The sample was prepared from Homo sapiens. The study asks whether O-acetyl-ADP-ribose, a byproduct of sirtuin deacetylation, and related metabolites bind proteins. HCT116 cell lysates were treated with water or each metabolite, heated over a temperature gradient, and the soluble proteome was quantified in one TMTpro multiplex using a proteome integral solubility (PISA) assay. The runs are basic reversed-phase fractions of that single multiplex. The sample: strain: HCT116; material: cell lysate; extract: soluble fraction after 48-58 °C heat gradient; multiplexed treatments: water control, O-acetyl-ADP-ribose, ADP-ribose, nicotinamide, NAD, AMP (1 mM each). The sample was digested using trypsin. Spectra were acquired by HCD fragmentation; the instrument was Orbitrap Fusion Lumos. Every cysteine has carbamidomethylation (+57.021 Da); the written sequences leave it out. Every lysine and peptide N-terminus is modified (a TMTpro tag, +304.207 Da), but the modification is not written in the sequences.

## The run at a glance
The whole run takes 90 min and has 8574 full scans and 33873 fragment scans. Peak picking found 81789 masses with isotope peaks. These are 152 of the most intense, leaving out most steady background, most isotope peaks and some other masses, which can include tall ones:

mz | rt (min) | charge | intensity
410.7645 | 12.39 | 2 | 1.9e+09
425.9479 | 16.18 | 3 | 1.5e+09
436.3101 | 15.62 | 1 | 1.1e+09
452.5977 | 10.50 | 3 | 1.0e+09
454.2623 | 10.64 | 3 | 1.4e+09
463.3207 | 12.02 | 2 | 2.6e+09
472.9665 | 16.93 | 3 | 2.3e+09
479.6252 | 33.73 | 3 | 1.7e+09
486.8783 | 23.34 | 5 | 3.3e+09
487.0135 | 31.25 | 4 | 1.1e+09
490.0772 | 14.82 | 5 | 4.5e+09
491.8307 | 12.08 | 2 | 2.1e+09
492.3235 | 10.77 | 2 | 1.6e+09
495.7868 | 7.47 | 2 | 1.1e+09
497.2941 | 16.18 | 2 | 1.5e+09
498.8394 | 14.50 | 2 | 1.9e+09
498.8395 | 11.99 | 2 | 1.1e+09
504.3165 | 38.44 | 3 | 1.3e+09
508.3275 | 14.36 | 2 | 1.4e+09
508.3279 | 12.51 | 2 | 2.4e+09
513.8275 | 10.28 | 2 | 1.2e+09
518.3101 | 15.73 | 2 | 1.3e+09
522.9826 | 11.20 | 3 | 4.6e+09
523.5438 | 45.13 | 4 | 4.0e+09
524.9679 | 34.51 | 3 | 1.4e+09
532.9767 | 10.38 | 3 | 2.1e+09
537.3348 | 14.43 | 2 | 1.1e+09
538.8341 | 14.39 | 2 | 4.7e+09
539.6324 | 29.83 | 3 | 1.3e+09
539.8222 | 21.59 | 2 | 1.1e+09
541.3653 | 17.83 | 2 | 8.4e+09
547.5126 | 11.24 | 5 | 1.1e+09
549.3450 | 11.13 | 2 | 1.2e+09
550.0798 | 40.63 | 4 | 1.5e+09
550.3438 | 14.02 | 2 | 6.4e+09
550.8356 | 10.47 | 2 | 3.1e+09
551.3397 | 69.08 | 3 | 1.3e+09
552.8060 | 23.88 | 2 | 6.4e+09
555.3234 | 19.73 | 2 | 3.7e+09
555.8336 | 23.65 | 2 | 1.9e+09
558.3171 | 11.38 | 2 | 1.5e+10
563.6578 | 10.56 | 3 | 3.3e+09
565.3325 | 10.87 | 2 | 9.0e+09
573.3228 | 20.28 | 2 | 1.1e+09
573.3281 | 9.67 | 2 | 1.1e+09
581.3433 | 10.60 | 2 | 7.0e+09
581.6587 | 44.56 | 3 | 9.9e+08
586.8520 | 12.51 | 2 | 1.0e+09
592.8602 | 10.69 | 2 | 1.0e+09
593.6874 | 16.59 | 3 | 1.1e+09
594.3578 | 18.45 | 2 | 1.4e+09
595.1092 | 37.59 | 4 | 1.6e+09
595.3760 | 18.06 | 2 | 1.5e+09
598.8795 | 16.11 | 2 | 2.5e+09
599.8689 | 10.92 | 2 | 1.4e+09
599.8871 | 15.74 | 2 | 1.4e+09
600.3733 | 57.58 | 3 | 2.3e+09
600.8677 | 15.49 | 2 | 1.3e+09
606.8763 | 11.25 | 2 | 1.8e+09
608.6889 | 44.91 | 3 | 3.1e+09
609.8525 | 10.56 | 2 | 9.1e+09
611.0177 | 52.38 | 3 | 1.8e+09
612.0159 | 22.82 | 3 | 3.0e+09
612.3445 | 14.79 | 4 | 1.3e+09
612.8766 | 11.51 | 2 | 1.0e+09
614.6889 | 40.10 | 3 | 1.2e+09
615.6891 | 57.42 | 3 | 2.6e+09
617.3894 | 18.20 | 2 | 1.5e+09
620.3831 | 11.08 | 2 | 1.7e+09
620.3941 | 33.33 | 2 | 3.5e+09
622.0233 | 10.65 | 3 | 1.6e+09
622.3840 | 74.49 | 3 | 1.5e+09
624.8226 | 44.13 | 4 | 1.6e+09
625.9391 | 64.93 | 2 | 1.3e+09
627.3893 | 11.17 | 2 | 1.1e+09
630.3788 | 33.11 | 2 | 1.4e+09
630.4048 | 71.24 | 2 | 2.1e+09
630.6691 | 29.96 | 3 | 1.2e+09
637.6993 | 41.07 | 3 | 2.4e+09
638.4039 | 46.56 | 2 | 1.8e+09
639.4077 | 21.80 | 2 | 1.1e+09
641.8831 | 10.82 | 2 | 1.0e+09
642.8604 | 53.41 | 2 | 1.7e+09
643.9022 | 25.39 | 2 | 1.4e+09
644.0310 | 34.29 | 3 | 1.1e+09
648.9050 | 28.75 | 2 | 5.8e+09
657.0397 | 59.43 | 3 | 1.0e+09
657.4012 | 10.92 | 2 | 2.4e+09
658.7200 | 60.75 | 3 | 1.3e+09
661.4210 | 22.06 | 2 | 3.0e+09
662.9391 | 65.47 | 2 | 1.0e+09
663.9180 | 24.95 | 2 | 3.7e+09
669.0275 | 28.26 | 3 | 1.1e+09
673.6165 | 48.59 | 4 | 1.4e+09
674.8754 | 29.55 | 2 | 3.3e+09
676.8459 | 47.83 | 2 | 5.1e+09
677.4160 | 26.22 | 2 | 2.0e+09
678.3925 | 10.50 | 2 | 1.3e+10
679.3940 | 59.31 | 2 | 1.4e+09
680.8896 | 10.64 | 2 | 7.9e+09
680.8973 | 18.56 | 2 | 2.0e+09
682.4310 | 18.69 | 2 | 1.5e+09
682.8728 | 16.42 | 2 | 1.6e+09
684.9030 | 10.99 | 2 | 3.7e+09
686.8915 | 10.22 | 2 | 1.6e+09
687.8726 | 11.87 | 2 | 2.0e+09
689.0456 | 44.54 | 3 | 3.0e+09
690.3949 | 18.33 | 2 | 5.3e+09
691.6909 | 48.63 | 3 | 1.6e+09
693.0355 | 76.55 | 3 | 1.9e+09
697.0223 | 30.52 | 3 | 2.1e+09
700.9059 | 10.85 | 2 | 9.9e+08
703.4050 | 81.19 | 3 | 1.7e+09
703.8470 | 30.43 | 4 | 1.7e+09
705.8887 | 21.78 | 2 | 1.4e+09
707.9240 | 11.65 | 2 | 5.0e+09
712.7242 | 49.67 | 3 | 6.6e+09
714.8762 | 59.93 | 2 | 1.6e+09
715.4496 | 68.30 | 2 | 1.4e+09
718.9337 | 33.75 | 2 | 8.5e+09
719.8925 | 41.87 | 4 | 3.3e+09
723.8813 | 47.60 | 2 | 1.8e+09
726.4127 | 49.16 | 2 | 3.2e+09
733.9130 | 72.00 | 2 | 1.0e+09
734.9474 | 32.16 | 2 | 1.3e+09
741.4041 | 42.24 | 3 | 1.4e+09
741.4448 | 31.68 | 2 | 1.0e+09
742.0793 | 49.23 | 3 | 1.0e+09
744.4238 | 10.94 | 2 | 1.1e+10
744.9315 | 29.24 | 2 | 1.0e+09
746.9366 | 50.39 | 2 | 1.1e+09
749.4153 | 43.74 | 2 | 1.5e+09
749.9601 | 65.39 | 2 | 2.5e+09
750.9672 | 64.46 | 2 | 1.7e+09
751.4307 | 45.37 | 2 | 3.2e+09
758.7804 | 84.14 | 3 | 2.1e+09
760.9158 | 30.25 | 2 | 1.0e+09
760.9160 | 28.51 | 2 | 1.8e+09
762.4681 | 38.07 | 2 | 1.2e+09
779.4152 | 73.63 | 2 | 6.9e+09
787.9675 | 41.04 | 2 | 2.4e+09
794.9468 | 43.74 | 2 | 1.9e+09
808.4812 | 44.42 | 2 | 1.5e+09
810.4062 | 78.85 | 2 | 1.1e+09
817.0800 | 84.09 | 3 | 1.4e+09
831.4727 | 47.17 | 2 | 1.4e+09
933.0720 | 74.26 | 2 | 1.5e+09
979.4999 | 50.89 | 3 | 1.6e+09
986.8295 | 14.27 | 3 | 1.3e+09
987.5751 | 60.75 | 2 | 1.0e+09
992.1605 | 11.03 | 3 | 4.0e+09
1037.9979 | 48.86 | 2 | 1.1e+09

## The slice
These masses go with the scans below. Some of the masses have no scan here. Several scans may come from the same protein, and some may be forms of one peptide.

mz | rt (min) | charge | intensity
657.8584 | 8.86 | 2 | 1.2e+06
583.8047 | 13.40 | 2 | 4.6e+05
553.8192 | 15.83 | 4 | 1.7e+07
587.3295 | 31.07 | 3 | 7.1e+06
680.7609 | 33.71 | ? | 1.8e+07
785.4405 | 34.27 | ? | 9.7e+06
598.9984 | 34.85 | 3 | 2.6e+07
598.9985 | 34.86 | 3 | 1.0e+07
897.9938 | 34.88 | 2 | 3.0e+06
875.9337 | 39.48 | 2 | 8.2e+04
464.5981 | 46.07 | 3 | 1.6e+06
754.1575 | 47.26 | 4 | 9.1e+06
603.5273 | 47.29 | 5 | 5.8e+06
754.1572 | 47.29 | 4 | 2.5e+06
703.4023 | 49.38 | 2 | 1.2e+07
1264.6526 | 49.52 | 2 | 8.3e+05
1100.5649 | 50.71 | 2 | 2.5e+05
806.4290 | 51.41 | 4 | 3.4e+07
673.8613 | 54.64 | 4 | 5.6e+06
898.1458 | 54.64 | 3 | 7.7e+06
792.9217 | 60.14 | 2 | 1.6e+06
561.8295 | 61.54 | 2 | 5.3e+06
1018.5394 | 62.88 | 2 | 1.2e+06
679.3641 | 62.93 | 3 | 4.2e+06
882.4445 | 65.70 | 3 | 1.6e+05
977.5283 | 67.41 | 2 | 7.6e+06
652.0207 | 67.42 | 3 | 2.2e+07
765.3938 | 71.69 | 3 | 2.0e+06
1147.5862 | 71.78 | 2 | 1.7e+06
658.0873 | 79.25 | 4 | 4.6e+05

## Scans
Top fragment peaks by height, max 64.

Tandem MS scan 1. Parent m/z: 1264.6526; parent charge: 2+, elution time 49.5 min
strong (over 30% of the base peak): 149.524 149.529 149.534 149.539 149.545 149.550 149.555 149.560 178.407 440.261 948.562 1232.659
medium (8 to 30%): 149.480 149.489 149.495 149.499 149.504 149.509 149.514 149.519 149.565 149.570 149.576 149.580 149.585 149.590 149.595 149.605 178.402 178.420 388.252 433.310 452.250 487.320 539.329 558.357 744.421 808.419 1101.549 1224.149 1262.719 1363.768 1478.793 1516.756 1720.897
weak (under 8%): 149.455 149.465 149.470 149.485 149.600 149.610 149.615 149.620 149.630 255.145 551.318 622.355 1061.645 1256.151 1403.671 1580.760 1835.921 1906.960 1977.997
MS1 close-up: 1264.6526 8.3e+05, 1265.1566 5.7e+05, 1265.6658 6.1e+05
Matched peaks: 255.145 (y2-17), 440.261 (y4), 452.250 (b1), 487.320 (b2-64), 539.329 (y5), 551.318 (b2), 558.357 (b3-64), 622.355 (b3), 744.421 (b5-64), 808.419 (b5), 948.562 (y9), 1061.645 (y10), 1101.549 (b8-64), 1232.659 (precursor-64^2), 1256.151 (precursor-17^2), 1262.719 (y12), 1363.768 (y13), 1403.671 (b11-64), 1478.793 (y14), 1516.756 (b12-64), 1580.760 (b12), 1720.897 (y16), 1835.921 (y17), 1906.960 (y18), 1977.997 (y19)
ID: M(ox)VAADNQDTSNLPQLAVPAPR 90%
Source protein: Ankyrin repeat and KH domain-containing protein 1 (ANKHD1, Q8IWZ3)

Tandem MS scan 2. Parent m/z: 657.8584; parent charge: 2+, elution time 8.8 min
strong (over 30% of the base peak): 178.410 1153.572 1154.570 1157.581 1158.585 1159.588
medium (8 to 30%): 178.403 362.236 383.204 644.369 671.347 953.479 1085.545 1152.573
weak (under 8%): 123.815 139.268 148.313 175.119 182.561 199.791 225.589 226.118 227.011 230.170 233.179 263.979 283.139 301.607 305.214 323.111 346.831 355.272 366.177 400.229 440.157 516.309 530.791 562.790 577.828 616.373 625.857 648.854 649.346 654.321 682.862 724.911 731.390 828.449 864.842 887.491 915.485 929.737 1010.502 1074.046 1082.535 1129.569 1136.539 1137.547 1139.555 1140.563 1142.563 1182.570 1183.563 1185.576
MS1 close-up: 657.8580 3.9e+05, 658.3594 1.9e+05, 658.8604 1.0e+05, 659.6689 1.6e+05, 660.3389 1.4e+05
Matched peaks: 175.119 (y1), 305.214 (whole tag), 362.236 (b1), 383.204 (y3-17), 400.229 (y3), 516.309 (b3), 616.373 (a4), 644.369 (b4), 648.854 (precursor-18^2), 649.346 (precursor-17^2), 654.321 (y6-17), 671.347 (y6), 828.449 (b6), 887.491 (a7), 915.485 (b7), 953.479 (y9)
ID: GPGQPSSPQR 98%
Source protein: CD2 antigen cytoplasmic tail-binding protein 2 (CD2BP2, O95400)

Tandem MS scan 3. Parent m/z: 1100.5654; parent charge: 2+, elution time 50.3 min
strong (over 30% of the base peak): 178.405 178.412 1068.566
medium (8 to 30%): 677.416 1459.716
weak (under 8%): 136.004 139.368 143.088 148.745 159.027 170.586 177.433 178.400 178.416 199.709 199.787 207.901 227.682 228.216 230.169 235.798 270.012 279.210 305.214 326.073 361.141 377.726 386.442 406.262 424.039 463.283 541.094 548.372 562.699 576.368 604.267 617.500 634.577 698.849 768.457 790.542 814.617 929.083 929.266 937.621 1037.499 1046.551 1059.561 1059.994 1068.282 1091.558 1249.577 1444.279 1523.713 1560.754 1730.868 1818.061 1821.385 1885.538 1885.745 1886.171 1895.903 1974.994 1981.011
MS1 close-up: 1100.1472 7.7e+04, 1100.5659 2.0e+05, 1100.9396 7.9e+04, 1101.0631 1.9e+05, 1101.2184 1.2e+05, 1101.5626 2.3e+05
Matched peaks: 305.214 (whole tag), 406.262 (b1), 463.283 (b2), 548.372 (a3), 576.368 (b3), 677.416 (b4), 1037.499 (y11), 1068.566 (precursor-64^2), 1091.558 (precursor-18^2), 1249.577 (y13-64), 1459.716 (y15-64), 1523.713 (y15), 1560.754 (y16-64), 1730.868 (y18-64)
ID: TGLTPLM(ox)EAASGGYAEVGR 60%
Source protein: Ankyrin repeat and KH domain-containing protein 1 (ANKHD1, Q8IWZ3) (or a close relative), if the peptide is right

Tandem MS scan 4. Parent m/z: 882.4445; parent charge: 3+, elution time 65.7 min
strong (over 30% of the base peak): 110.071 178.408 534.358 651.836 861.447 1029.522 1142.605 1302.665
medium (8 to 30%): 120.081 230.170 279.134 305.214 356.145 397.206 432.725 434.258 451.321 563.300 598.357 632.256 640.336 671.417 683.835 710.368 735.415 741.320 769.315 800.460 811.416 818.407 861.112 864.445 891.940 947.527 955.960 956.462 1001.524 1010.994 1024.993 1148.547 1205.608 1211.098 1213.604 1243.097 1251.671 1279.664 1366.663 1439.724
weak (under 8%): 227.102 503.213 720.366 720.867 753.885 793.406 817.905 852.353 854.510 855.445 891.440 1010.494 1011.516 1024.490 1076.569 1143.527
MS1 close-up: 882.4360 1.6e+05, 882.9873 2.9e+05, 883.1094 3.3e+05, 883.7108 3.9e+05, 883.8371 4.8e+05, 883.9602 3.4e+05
Matched peaks: 110.071 (Imm-H), 120.081 (Imm-F), 227.102 (int(PE)), 305.214 (whole tag), 356.145 (int(PEE)), 434.258 (b1), 451.321 (y1), 503.213 (int(PEEF)), 534.358 (y2-64), 563.300 (b2), 598.357 (y2), 632.256 (int(PEEFE)), 640.336 (b8^2), 651.836 (y8-64^2), 671.417 (y3-64), 683.835 (y8^2), 710.368 (b3), 735.415 (y3), 769.315 (int(PEEFEH)), 793.406 (b4-18), 800.460 (y4-64), 811.416 (b4), 817.905 (b11^2), 818.407 (b11^2 M+1), 861.112 (precursor-64^3), 891.440 (b12^2), 891.940 (b12^2 M+1), 947.527 (y5-64), 955.960 (b13^2), 956.462 (b13^2 M+1), 1001.524 (a6), 1011.516 (y5), 1024.490 (b14^2), 1024.993 (b14^2 M+1), 1029.522 (b6), 1076.569 (y6-64), 1142.605 (b7), 1205.608 (y7-64), 1251.671 (a8), 1279.664 (b8), 1302.665 (y8-64), 1366.663 (y8), 1439.724 (y9-64)
ID: EEFTAFLHPEEFEHM(ox)K 99%
Source protein: Reticulocalbin-1 (RCN1, Q15293)

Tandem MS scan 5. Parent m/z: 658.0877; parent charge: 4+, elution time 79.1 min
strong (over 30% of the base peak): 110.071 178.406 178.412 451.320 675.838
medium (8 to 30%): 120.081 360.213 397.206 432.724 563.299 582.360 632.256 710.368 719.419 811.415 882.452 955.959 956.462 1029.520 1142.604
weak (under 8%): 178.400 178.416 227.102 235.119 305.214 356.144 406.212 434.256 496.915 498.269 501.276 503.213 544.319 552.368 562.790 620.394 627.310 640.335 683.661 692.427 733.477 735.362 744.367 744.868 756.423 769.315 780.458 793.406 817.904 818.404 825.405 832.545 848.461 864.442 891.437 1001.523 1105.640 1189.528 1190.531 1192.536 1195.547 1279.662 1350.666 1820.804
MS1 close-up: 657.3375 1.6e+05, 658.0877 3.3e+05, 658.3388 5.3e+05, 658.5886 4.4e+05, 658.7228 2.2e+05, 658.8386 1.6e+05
Relative to scan 4, this peptide measures about 15.99 Da lighter. Shared peaks include that scan's b6, b7, b8, b8^2, b11^2, b12^2, b13^2 and y1. Moved by the same mass, divided by the ion's charge: that scan's y2 to 582.360, y3 to 719.419, y8 to 1350.666, y8^2 to 675.838.
Matched peaks: 110.071 (Imm-H), 120.081 (Imm-F), 227.102 (int(PE)), 235.119 (int(HP)), 305.214 (whole tag), 356.144 (int(PEE)), 360.213 (y3^2), 434.256 (b1), 451.320 (y1), 498.269 (y5^2), 503.213 (int(PEEF)), 562.790 (y6^2), 563.299 (b2), 582.360 (y2), 627.310 (y7^2), 632.256 (int(PEEFE)), 640.335 (b8^2), 675.838 (y8^2), 710.368 (b3), 719.419 (y3), 735.362 (y9-18^2), 744.367 (y9^2), 744.868 (y9^2 M+1), 769.315 (int(PEEFEH)), 793.406 (b4-18), 811.415 (b4), 817.904 (b11^2), 818.404 (b11^2 M+1), 848.461 (y4), 864.442 (b5-18), 882.452 (b5), 891.437 (b12^2), 955.959 (b13^2), 956.462 (b13^2 M+1), 1001.523 (a6), 1029.520 (b6), 1142.604 (b7), 1279.662 (b8), 1350.666 (y8)
ID: EEFTAFLHPEEFEHMK 99%
Source protein: Reticulocalbin-1 (RCN1, Q15293)

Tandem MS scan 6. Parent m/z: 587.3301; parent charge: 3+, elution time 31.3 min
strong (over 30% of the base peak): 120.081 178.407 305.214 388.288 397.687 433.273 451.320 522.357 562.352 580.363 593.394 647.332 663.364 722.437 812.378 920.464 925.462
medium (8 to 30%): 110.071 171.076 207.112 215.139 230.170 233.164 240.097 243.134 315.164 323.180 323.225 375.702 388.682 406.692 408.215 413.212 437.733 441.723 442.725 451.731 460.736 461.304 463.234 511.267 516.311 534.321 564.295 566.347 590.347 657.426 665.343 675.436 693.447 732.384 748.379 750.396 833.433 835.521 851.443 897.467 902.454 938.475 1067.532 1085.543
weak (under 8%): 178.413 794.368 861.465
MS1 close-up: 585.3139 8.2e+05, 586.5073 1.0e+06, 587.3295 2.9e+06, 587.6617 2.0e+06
Matched peaks: 305.214 (whole tag), 451.320 (y1), 522.357 (y2), 564.295 (b3), 593.394 (y3), 647.332 (b4-18), 665.343 (b4), 722.437 (y4), 748.379 (b5-64), 794.368 (b5-18), 812.378 (b5), 835.521 (y5), 861.465 (b6-64), 897.467 (a6), 925.462 (b6)
ID: DGSTM(ox)LIEAAK 99%
Source protein: Ankyrin repeat and KH domain-containing protein 1 (ANKHD1, Q8IWZ3) (or a close relative)

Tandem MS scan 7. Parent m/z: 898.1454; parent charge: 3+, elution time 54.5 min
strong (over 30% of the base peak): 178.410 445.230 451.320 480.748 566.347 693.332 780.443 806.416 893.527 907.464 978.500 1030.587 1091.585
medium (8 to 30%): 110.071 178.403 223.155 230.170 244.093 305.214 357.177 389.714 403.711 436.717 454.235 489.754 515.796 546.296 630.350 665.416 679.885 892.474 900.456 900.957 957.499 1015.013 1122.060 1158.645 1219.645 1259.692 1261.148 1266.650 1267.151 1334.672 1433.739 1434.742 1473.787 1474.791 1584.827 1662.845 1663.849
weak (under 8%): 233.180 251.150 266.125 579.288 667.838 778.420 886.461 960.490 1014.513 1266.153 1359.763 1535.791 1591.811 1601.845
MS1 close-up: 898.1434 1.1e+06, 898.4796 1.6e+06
Matched peaks: 110.071 (Imm-H), 223.155 (int(HI-28)), 244.093 (int(QD)), 251.150 (int(HI)), 266.125 (int(GAH)), 305.214 (whole tag), 357.177 (int(IQD)), 451.320 (y1), 515.796 (y6^2), 566.347 (y2), 579.288 (b3), 630.350 (y9^2), 665.416 (y3), 679.885 (y10^2), 693.332 (b4), 778.420 (a5), 780.443 (y4), 806.416 (b5), 892.474 (precursor-17^3), 893.527 (y5), 900.456 (b15^2), 900.957 (b15^2 M+1), 907.464 (b6), 960.490 (b7-18), 978.500 (b7), 1014.513 (b17^2), 1015.013 (b17^2 M+1), 1030.587 (y6), 1091.585 (b8), 1158.645 (y8), 1219.645 (b9), 1259.692 (y9), 1334.672 (b10), 1433.739 (b11), 1434.742 (b11 M+1), 1473.787 (y11), 1474.791 (y11 M+1), 1584.827 (y12-17), 1591.811 (b13), 1601.845 (y12), 1662.845 (b14), 1663.849 (b14 M+1)
ID: GGCNITAIQDVTGAHIDVDK 99%
Source protein: Ankyrin repeat and KH domain-containing protein 1 (ANKHD1, Q8IWZ3)

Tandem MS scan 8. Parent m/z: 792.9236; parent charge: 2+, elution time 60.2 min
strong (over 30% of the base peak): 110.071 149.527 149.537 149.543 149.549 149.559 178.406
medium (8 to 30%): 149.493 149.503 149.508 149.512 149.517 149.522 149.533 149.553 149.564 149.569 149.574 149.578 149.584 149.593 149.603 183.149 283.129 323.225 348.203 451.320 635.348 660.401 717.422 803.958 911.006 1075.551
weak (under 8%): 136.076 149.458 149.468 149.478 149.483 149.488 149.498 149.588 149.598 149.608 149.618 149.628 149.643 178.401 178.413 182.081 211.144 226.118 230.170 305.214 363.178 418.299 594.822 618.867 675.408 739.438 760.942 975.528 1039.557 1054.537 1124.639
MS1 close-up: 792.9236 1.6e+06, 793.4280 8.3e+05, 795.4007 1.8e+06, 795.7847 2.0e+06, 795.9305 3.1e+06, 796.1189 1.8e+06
Matched peaks: none made
ID: unassigned

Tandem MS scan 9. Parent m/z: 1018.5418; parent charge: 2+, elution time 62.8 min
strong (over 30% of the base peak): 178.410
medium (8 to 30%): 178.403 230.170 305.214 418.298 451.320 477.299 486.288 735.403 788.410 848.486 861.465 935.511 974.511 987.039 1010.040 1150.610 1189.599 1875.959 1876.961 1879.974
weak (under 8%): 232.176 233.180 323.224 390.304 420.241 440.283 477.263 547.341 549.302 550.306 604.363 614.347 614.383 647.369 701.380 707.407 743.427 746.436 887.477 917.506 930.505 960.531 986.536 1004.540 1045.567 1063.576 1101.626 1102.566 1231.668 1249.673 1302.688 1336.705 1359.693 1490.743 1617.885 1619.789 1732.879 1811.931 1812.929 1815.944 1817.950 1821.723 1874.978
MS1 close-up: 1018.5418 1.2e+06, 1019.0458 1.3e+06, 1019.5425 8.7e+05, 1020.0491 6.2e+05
Matched peaks: 305.214 (whole tag), 451.320 (y1), 477.263 (b2), 614.383 (y2), 647.369 (b4), 743.427 (y3), 746.436 (b5), 861.465 (b6), 960.531 (b7), 986.536 (precursor-64^2)
ID: GDGLVDVM(ox)WEYK 90%
Source protein: CD2 antigen cytoplasmic tail-binding protein 2 (CD2BP2, O95400)

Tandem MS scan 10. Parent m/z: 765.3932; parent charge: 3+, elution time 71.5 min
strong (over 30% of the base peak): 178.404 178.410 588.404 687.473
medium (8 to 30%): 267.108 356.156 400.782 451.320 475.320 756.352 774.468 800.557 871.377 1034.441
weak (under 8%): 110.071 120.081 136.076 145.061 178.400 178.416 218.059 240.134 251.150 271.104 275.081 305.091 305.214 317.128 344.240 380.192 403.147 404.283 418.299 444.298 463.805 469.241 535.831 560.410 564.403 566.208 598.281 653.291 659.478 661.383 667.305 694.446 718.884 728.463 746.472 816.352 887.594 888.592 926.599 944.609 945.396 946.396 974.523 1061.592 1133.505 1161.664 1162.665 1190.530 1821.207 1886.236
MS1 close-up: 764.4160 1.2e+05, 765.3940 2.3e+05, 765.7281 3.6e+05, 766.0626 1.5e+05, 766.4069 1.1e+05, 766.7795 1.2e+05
Matched peaks: 110.071 (Imm-H), 136.076 (Imm-Y), 145.061 (int(SG)), 218.059 (int(GC)), 251.150 (int(IH)), 267.108 (int(HE)), 275.081 (int(GCG)), 305.091 (int(SGC)), 305.214 (whole tag), 317.128 (int(CGV)), 356.156 (y3), 380.192 (int(EIH)), 403.147 (int(DGTE)), 404.283 (b1), 469.241 (y4), 475.320 (b2), 560.410 (a3), 588.404 (b3), 598.281 (y5), 659.478 (a4), 687.473 (b4), 756.352 (y7), 800.557 (b5), 871.377 (y8), 887.594 (b6), 926.599 (b7-18), 944.609 (b7), 1034.441 (y9), 1133.505 (y10), 1161.664 (b9), 1162.665 (b9 M+1), 1190.530 (y11)
ID: VALVLSGCGVYDGTEIHEA 99%
Source protein: Glutamine amidotransferase-like class 1 domain-containing protein 3, mitochondrial (GATD3, P0DPI2)

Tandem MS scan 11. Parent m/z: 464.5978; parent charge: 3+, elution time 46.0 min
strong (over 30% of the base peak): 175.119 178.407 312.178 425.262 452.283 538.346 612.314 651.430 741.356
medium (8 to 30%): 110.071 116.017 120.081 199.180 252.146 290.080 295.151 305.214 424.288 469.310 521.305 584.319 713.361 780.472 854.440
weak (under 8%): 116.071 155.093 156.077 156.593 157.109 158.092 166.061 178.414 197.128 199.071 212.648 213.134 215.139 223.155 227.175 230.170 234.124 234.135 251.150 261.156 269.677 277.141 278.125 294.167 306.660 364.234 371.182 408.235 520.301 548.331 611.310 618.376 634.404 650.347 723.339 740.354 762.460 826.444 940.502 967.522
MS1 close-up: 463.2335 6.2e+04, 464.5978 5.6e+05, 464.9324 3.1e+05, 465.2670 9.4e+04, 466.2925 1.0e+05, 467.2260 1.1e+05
Matched peaks: 110.071 (Imm-H), 120.081 (Imm-F), 156.593 (y2^2), 157.109 (y1-18), 158.092 (y1-17), 175.119 (y1), 199.180 (int(LL-28)), 213.134 (y3^2), 223.155 (int(IH-28)), 227.175 (int(LL)), 251.150 (int(IH)), 269.677 (y4^2), 290.080 (int(CE)), 294.167 (y2-18), 295.151 (y2-17), 305.214 (whole tag), 312.178 (y2), 364.234 (int(LIH)), 408.235 (y3-17), 424.288 (a1), 425.262 (y3), 452.283 (b1), 538.346 (y4), 584.319 (a2), 612.314 (b2), 634.404 (y5-17), 651.430 (y5), 713.361 (a3), 723.339 (b3-18), 741.356 (b3), 762.460 (y6-18), 780.472 (y6), 826.444 (a4), 854.440 (b4), 940.502 (y7), 967.522 (b5)
ID: FCELLIHR 99%
Source protein: Ankyrin repeat and KH domain-containing protein 1 (ANKHD1, Q8IWZ3)

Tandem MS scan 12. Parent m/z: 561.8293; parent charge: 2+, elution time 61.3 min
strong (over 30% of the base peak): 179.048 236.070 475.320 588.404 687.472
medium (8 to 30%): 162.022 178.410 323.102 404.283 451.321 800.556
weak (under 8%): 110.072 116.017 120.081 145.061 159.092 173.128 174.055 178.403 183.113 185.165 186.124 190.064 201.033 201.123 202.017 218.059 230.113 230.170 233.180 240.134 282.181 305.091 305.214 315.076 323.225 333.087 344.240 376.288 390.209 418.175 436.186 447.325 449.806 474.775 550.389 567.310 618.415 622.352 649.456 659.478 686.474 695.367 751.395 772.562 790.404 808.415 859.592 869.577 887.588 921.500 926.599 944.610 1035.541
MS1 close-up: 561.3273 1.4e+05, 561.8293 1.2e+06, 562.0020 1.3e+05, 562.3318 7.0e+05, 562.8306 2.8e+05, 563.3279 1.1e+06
Relative to scan 10, this peptide measures about 1171.51 Da lighter. Recurring here: scan 10's b1, b2, b3, b4, b5, b6 and b7.
Matched peaks: 145.061 (int(SG)), 173.128 (int(LS-28)), 179.048 (y1), 183.113 (int(LS-18)), 201.123 (int(LS)), 218.059 (y2-18), 236.070 (y2), 305.091 (y3-18), 305.214 (whole tag), 323.102 (y3), 376.288 (a1), 404.283 (b1), 418.175 (y4-18), 436.186 (y4), 447.325 (a2), 475.320 (b2), 588.404 (b3), 659.478 (a4), 687.472 (b4), 772.562 (a5), 800.556 (b5), 859.592 (a6), 869.577 (b6-18), 887.588 (b6), 926.599 (b7-18), 944.610 (b7)
ID: VALVLSGC 99%
Source protein: Glutamine amidotransferase-like class 1 domain-containing protein 3, mitochondrial (GATD3, P0DPI2)

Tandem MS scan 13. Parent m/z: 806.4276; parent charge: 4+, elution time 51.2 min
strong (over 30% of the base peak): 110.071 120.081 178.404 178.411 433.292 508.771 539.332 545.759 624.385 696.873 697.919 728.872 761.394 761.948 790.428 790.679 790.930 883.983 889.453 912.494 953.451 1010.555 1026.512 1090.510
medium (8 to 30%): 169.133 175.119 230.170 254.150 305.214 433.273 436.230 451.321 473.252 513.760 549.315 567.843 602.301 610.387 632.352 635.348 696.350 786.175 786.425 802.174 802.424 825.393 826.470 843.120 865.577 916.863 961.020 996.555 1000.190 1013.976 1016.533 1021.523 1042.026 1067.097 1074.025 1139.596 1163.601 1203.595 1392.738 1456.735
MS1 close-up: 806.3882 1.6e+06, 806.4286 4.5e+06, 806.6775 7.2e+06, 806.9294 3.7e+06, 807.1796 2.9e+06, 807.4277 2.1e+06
Matched peaks: 110.071 (Imm-H), 120.081 (Imm-F), 175.119 (y1), 254.150 (int(GPV)), 305.214 (whole tag), 433.273 (b1), 433.292 (b2^2), 436.230 (y4), 513.760 (y9-64^2), 539.332 (b4^2), 545.759 (y9^2), 549.315 (y5), 567.843 (b5^2), 602.301 (y10^2), 624.385 (b6^2), 632.352 (y6-64), 696.350 (y6), 696.873 (y13-64^2), 697.919 (b7^2), 728.872 (y13^2), 761.394 (y7-64), 761.948 (b8^2), 790.428 (precursor-64^4), 790.679 (precursor-64^4 M+1), 790.930 (precursor-64^4 M+2), 802.174 (precursor-17^4), 802.424 (precursor-17^4 M+1), 825.393 (y7), 826.470 (b9^2), 843.120 (b17^3), 865.577 (b2), 883.983 (b10^2), 889.453 (y8-64), 912.494 (b11^2), 953.451 (y8), 961.020 (b12^2), 1010.555 (b13^2), 1026.512 (y9-64), 1067.097 (b14^2), 1090.510 (y9), 1139.596 (y10-64), 1203.595 (y10), 1392.738 (y13-64), 1456.735 (y13)
ID: QKPDGIFQEDGPVIHQEM(ox)IGGFR 99%
Source protein: Complement C3 (C3, Q2UVX4, Bos taurus), a common contaminant

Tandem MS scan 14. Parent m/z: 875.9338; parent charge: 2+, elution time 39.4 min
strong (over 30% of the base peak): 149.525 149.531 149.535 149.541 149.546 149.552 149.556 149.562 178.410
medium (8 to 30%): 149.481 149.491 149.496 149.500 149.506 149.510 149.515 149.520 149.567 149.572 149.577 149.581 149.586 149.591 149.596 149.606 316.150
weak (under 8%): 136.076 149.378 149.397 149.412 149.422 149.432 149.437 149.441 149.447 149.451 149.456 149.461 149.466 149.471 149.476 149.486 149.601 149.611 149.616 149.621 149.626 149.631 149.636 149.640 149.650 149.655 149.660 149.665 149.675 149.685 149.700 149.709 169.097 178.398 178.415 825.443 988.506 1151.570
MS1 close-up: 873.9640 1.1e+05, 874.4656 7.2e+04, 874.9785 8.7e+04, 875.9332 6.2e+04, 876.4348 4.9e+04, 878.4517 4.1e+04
Matched peaks: 136.076 (Imm-Y), 316.150 (y3), 825.443 (b5), 988.506 (b6), 1151.570 (b7)
ID: QATYGYYLGNPAE 25%
Source protein: Reticulocalbin-1 (RCN1, Q15293), if the peptide is right

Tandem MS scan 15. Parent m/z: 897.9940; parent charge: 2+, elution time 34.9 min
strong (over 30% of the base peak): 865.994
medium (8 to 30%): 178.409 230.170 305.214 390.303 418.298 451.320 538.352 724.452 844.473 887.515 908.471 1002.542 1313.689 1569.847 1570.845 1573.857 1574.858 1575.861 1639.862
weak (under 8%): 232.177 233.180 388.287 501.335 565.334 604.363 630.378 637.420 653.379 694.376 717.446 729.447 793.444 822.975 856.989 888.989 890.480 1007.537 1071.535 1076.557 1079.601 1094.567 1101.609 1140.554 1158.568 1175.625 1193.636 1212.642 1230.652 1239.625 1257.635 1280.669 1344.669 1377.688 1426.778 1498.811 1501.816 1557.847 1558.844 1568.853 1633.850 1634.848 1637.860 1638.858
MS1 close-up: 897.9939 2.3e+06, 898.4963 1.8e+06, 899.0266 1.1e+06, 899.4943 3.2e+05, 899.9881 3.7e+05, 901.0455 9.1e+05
Matched peaks: 305.214 (whole tag), 390.303 (a1), 418.298 (b1), 451.320 (y1), 501.335 (b2-64), 538.352 (y2), 565.334 (b2), 630.378 (b3-64), 637.420 (y3), 694.376 (b3), 724.452 (y4), 729.447 (b4-64), 793.444 (b4), 844.473 (b5-64), 865.994 (precursor-64^2), 887.515 (y5), 888.989 (precursor-18^2), 908.471 (b5), 1002.542 (y6), 1007.537 (b6-64), 1071.535 (b6), 1094.567 (b7-64), 1101.609 (y7), 1140.554 (b7-18), 1158.568 (b7), 1193.636 (b8-64), 1212.642 (y8-18), 1230.652 (y8), 1239.625 (b8-18), 1257.635 (b8), 1280.669 (b9-64), 1313.689 (y9-64), 1344.669 (b9), 1377.688 (y9)
ID: IM(ox)EVDYSVSK 99%
Source protein: Insulin-like growth factor 2 mRNA-binding protein 2 (IGF2BP2, Q9Y6M1)

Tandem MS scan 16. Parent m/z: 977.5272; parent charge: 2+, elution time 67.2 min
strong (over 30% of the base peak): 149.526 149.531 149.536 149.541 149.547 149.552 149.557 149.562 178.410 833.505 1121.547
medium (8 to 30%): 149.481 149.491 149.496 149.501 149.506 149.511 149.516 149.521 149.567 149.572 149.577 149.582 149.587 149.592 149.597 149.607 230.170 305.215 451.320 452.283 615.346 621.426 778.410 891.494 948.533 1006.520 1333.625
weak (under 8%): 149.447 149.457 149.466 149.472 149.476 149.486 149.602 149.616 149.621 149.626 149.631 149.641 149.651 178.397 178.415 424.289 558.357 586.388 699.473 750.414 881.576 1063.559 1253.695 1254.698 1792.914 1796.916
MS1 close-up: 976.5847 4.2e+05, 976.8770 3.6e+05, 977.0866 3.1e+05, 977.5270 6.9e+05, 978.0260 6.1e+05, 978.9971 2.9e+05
Matched peaks: 305.215 (whole tag), 424.289 (a1), 451.320 (y1), 452.283 (b1), 615.346 (b2), 621.426 (y3), 750.414 (a3), 778.410 (b3), 833.505 (y5), 891.494 (b4), 948.533 (y6), 1006.520 (b5), 1063.559 (y7), 1121.547 (b6), 1333.625 (b8)
ID: FYYIDDPDGLK 99%
Source protein: Complement C3 (C3, Q2UVX4, Bos taurus), a common contaminant

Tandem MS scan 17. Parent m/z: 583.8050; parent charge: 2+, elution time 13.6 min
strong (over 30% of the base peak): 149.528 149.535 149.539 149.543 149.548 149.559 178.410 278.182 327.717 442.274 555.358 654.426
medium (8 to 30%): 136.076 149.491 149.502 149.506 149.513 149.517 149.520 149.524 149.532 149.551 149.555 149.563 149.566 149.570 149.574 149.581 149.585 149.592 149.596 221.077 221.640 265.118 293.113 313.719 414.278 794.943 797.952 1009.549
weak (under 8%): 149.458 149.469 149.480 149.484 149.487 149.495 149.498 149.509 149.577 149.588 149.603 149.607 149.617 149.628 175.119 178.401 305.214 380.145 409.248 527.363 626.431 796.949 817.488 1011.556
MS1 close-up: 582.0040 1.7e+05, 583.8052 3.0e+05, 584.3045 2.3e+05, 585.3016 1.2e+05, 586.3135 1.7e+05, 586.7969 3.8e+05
Matched peaks: 136.076 (Imm-Y), 221.077 (y2), 305.214 (whole tag), 409.248 (b4^2), 414.278 (a1), 442.274 (b1), 527.363 (a2), 555.358 (b2), 626.431 (a3), 654.426 (b3), 817.488 (b4)
ID: HLVYESD 95%
Source protein: Reticulocalbin-1 (RCN1, Q15293) (or a close relative)

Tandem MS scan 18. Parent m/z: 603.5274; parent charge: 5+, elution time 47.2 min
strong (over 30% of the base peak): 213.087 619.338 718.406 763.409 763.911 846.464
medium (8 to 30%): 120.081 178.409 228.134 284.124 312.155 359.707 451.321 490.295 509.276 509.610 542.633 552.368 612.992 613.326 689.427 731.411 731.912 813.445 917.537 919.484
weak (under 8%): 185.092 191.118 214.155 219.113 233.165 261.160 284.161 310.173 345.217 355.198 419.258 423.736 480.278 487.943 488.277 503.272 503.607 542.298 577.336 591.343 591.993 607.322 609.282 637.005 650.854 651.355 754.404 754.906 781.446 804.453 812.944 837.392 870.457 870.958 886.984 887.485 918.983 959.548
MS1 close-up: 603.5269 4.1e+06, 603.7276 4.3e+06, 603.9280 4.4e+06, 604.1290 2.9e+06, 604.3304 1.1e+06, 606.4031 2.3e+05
Matched peaks: 120.081 (Imm-F), 185.092 (int(PD-28)), 191.118 (int(FA-28)), 213.087 (int(PD)), 219.113 (int(FA)), 228.134 (int(VQ)), 233.165 (int(IF-28)), 261.160 (int(IF)), 284.124 (int(APD)), 312.155 (int(PDV)), 345.217 (y3^2), 419.258 (b2), 451.321 (y1), 490.295 (b3), 509.276 (y10^3), 509.610 (y10^3 M+1), 542.298 (y11^3), 552.368 (y2), 577.336 (y7^2), 591.343 (a4), 609.282 (int(PQM(ox)HV)), 612.992 (y13^3), 613.326 (y13^3 M+1), 619.338 (b4), 650.854 (y8^2), 651.355 (y8^2 M+1), 689.427 (y3), 718.406 (b5), 731.411 (y10-64^2), 731.912 (y10-64^2 M+1), 754.404 (y10-18^2), 754.906 (y10-18^2 M+1), 763.409 (y10^2), 763.911 (y10^2 M+1), 804.453 (y4), 812.944 (y11^2), 813.445 (y11^2 M+1), 846.464 (b6), 870.457 (y12^2), 870.958 (y12^2 M+1), 886.984 (y13-64^2), 917.537 (y5), 918.983 (y13^2), 919.484 (y13^2 M+1), 959.548 (b7)
ID: GGAEVQIFAPDVPQM(ox)HVIDHTK 99%
Source protein: Glutamine amidotransferase-like class 1 domain-containing protein 3, mitochondrial (GATD3, P0DPI2)

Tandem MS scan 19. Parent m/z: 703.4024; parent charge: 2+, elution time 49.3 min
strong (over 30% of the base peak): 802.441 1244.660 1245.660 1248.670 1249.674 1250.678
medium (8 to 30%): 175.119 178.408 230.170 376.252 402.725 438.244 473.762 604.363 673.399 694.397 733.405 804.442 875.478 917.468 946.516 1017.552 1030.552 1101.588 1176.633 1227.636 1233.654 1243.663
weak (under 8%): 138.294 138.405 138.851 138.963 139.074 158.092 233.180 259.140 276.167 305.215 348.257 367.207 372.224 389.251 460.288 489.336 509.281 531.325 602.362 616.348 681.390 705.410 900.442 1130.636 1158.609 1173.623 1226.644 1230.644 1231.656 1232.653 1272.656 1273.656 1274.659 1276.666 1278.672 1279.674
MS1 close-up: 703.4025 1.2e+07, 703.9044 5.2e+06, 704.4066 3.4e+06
Matched peaks: 158.092 (y1-17), 175.119 (y1), 259.140 (y2-17), 276.167 (y2), 305.215 (whole tag), 348.257 (a1), 372.224 (y3-17), 376.252 (b1), 389.251 (y3), 460.288 (y4), 489.336 (b2), 531.325 (y5), 602.362 (y6), 604.363 (b3), 673.399 (y7), 694.397 (precursor-18^2), 705.410 (a4), 733.405 (b4), 802.441 (y8), 804.442 (b5), 875.478 (b6), 900.442 (y9-17), 917.468 (y9), 946.516 (b7), 1017.552 (b8), 1030.552 (y10), 1130.636 (b9)
ID: ALDEAAAALTR 99%
Source protein: Ankyrin repeat and KH domain-containing protein 1 (ANKHD1, Q8IWZ3) (or a close relative)

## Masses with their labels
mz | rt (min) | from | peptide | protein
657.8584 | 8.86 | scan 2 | GPGQPSSPQR | CD2BP2
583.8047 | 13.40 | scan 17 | HLVYESD | RCN1 (or a close relative)
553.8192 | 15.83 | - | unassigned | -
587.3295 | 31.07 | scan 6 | DGSTM(ox)LIEAAK | ANKHD1 (or a close relative)
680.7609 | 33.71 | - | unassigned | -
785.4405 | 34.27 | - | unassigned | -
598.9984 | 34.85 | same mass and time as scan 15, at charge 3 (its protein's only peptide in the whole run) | IM(ox)EVDYSVSK | IGF2BP2 (rests on one peptide)
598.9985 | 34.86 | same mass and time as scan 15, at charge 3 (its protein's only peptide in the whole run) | IM(ox)EVDYSVSK | IGF2BP2 (rests on one peptide)
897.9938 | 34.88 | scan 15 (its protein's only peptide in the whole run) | IM(ox)EVDYSVSK | IGF2BP2 (rests on one peptide)
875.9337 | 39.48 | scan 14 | QATYGYYLGNPAE (only a guess) | RCN1, if the peptide is right
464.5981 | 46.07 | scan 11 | FCELLIHR | ANKHD1
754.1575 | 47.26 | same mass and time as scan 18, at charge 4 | GGAEVQIFAPDVPQM(ox)HVIDHTK | GATD3
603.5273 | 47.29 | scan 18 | GGAEVQIFAPDVPQM(ox)HVIDHTK | GATD3
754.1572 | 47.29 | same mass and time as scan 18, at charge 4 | GGAEVQIFAPDVPQM(ox)HVIDHTK | GATD3
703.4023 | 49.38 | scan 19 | ALDEAAAALTR | ANKHD1 (or a close relative)
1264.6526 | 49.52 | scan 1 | M(ox)VAADNQDTSNLPQLAVPAPR | ANKHD1
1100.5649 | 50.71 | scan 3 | TGLTPLM(ox)EAASGGYAEVGR (uncertain) | ANKHD1 (or a close relative), if the peptide is right
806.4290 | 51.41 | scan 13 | QKPDGIFQEDGPVIHQEM(ox)IGGFR | C3 of Bos taurus, a contaminant
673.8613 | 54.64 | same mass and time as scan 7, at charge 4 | GGCNITAIQDVTGAHIDVDK | ANKHD1
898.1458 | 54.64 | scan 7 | GGCNITAIQDVTGAHIDVDK | ANKHD1
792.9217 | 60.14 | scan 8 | unassigned | -
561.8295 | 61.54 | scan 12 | VALVLSGC | GATD3
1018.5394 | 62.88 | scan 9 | GDGLVDVM(ox)WEYK | CD2BP2
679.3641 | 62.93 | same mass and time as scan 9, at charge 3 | GDGLVDVM(ox)WEYK | CD2BP2
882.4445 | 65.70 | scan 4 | EEFTAFLHPEEFEHM(ox)K | RCN1
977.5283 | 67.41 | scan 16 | FYYIDDPDGLK | C3 of Bos taurus, a contaminant
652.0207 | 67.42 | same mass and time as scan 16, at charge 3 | FYYIDDPDGLK | C3 of Bos taurus, a contaminant
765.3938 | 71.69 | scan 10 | VALVLSGCGVYDGTEIHEA | GATD3
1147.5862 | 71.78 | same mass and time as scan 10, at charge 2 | VALVLSGCGVYDGTEIHEA | GATD3
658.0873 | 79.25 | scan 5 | EEFTAFLHPEEFEHMK | RCN1

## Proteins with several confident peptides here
- Scans 1, 6, 7, 11 and 19: 5 peptides of Ankyrin repeat and KH domain-containing protein 1 (ANKHD1, Q8IWZ3). These scans cover residues 182-192, 667-677, 1307-1314, 1714-1733 and 2112-2132 of its 2542 residues. 2 of the peptides could also come from a close relative. Scan 3 may belong here too.
- Scans 2 and 9: 2 peptides of CD2 antigen cytoplasmic tail-binding protein 2 (CD2BP2, O95400). These scans cover residues 189-198 and 275-286 of its 341 residues.
- Scans 4, 5 and 17: 2 peptides of Reticulocalbin-1 (RCN1, Q15293). These scans cover residues 189-204 and 287-293 of its 331 residues. 1 of the peptides could also come from a close relative. Scan 14 may belong here too.
- Scans 10, 12 and 18: 3 peptides of Glutamine amidotransferase-like class 1 domain-containing protein 3, mitochondrial (GATD3, P0DPI2). These scans cover residues 45-63 and 73-94 of its 268 residues.
- Scans 13 and 16: 2 peptides of Complement C3 (C3, Q2UVX4, Bos taurus), a common contaminant. These scans cover residues 241-251 and 1111-1133 of its 1661 residues.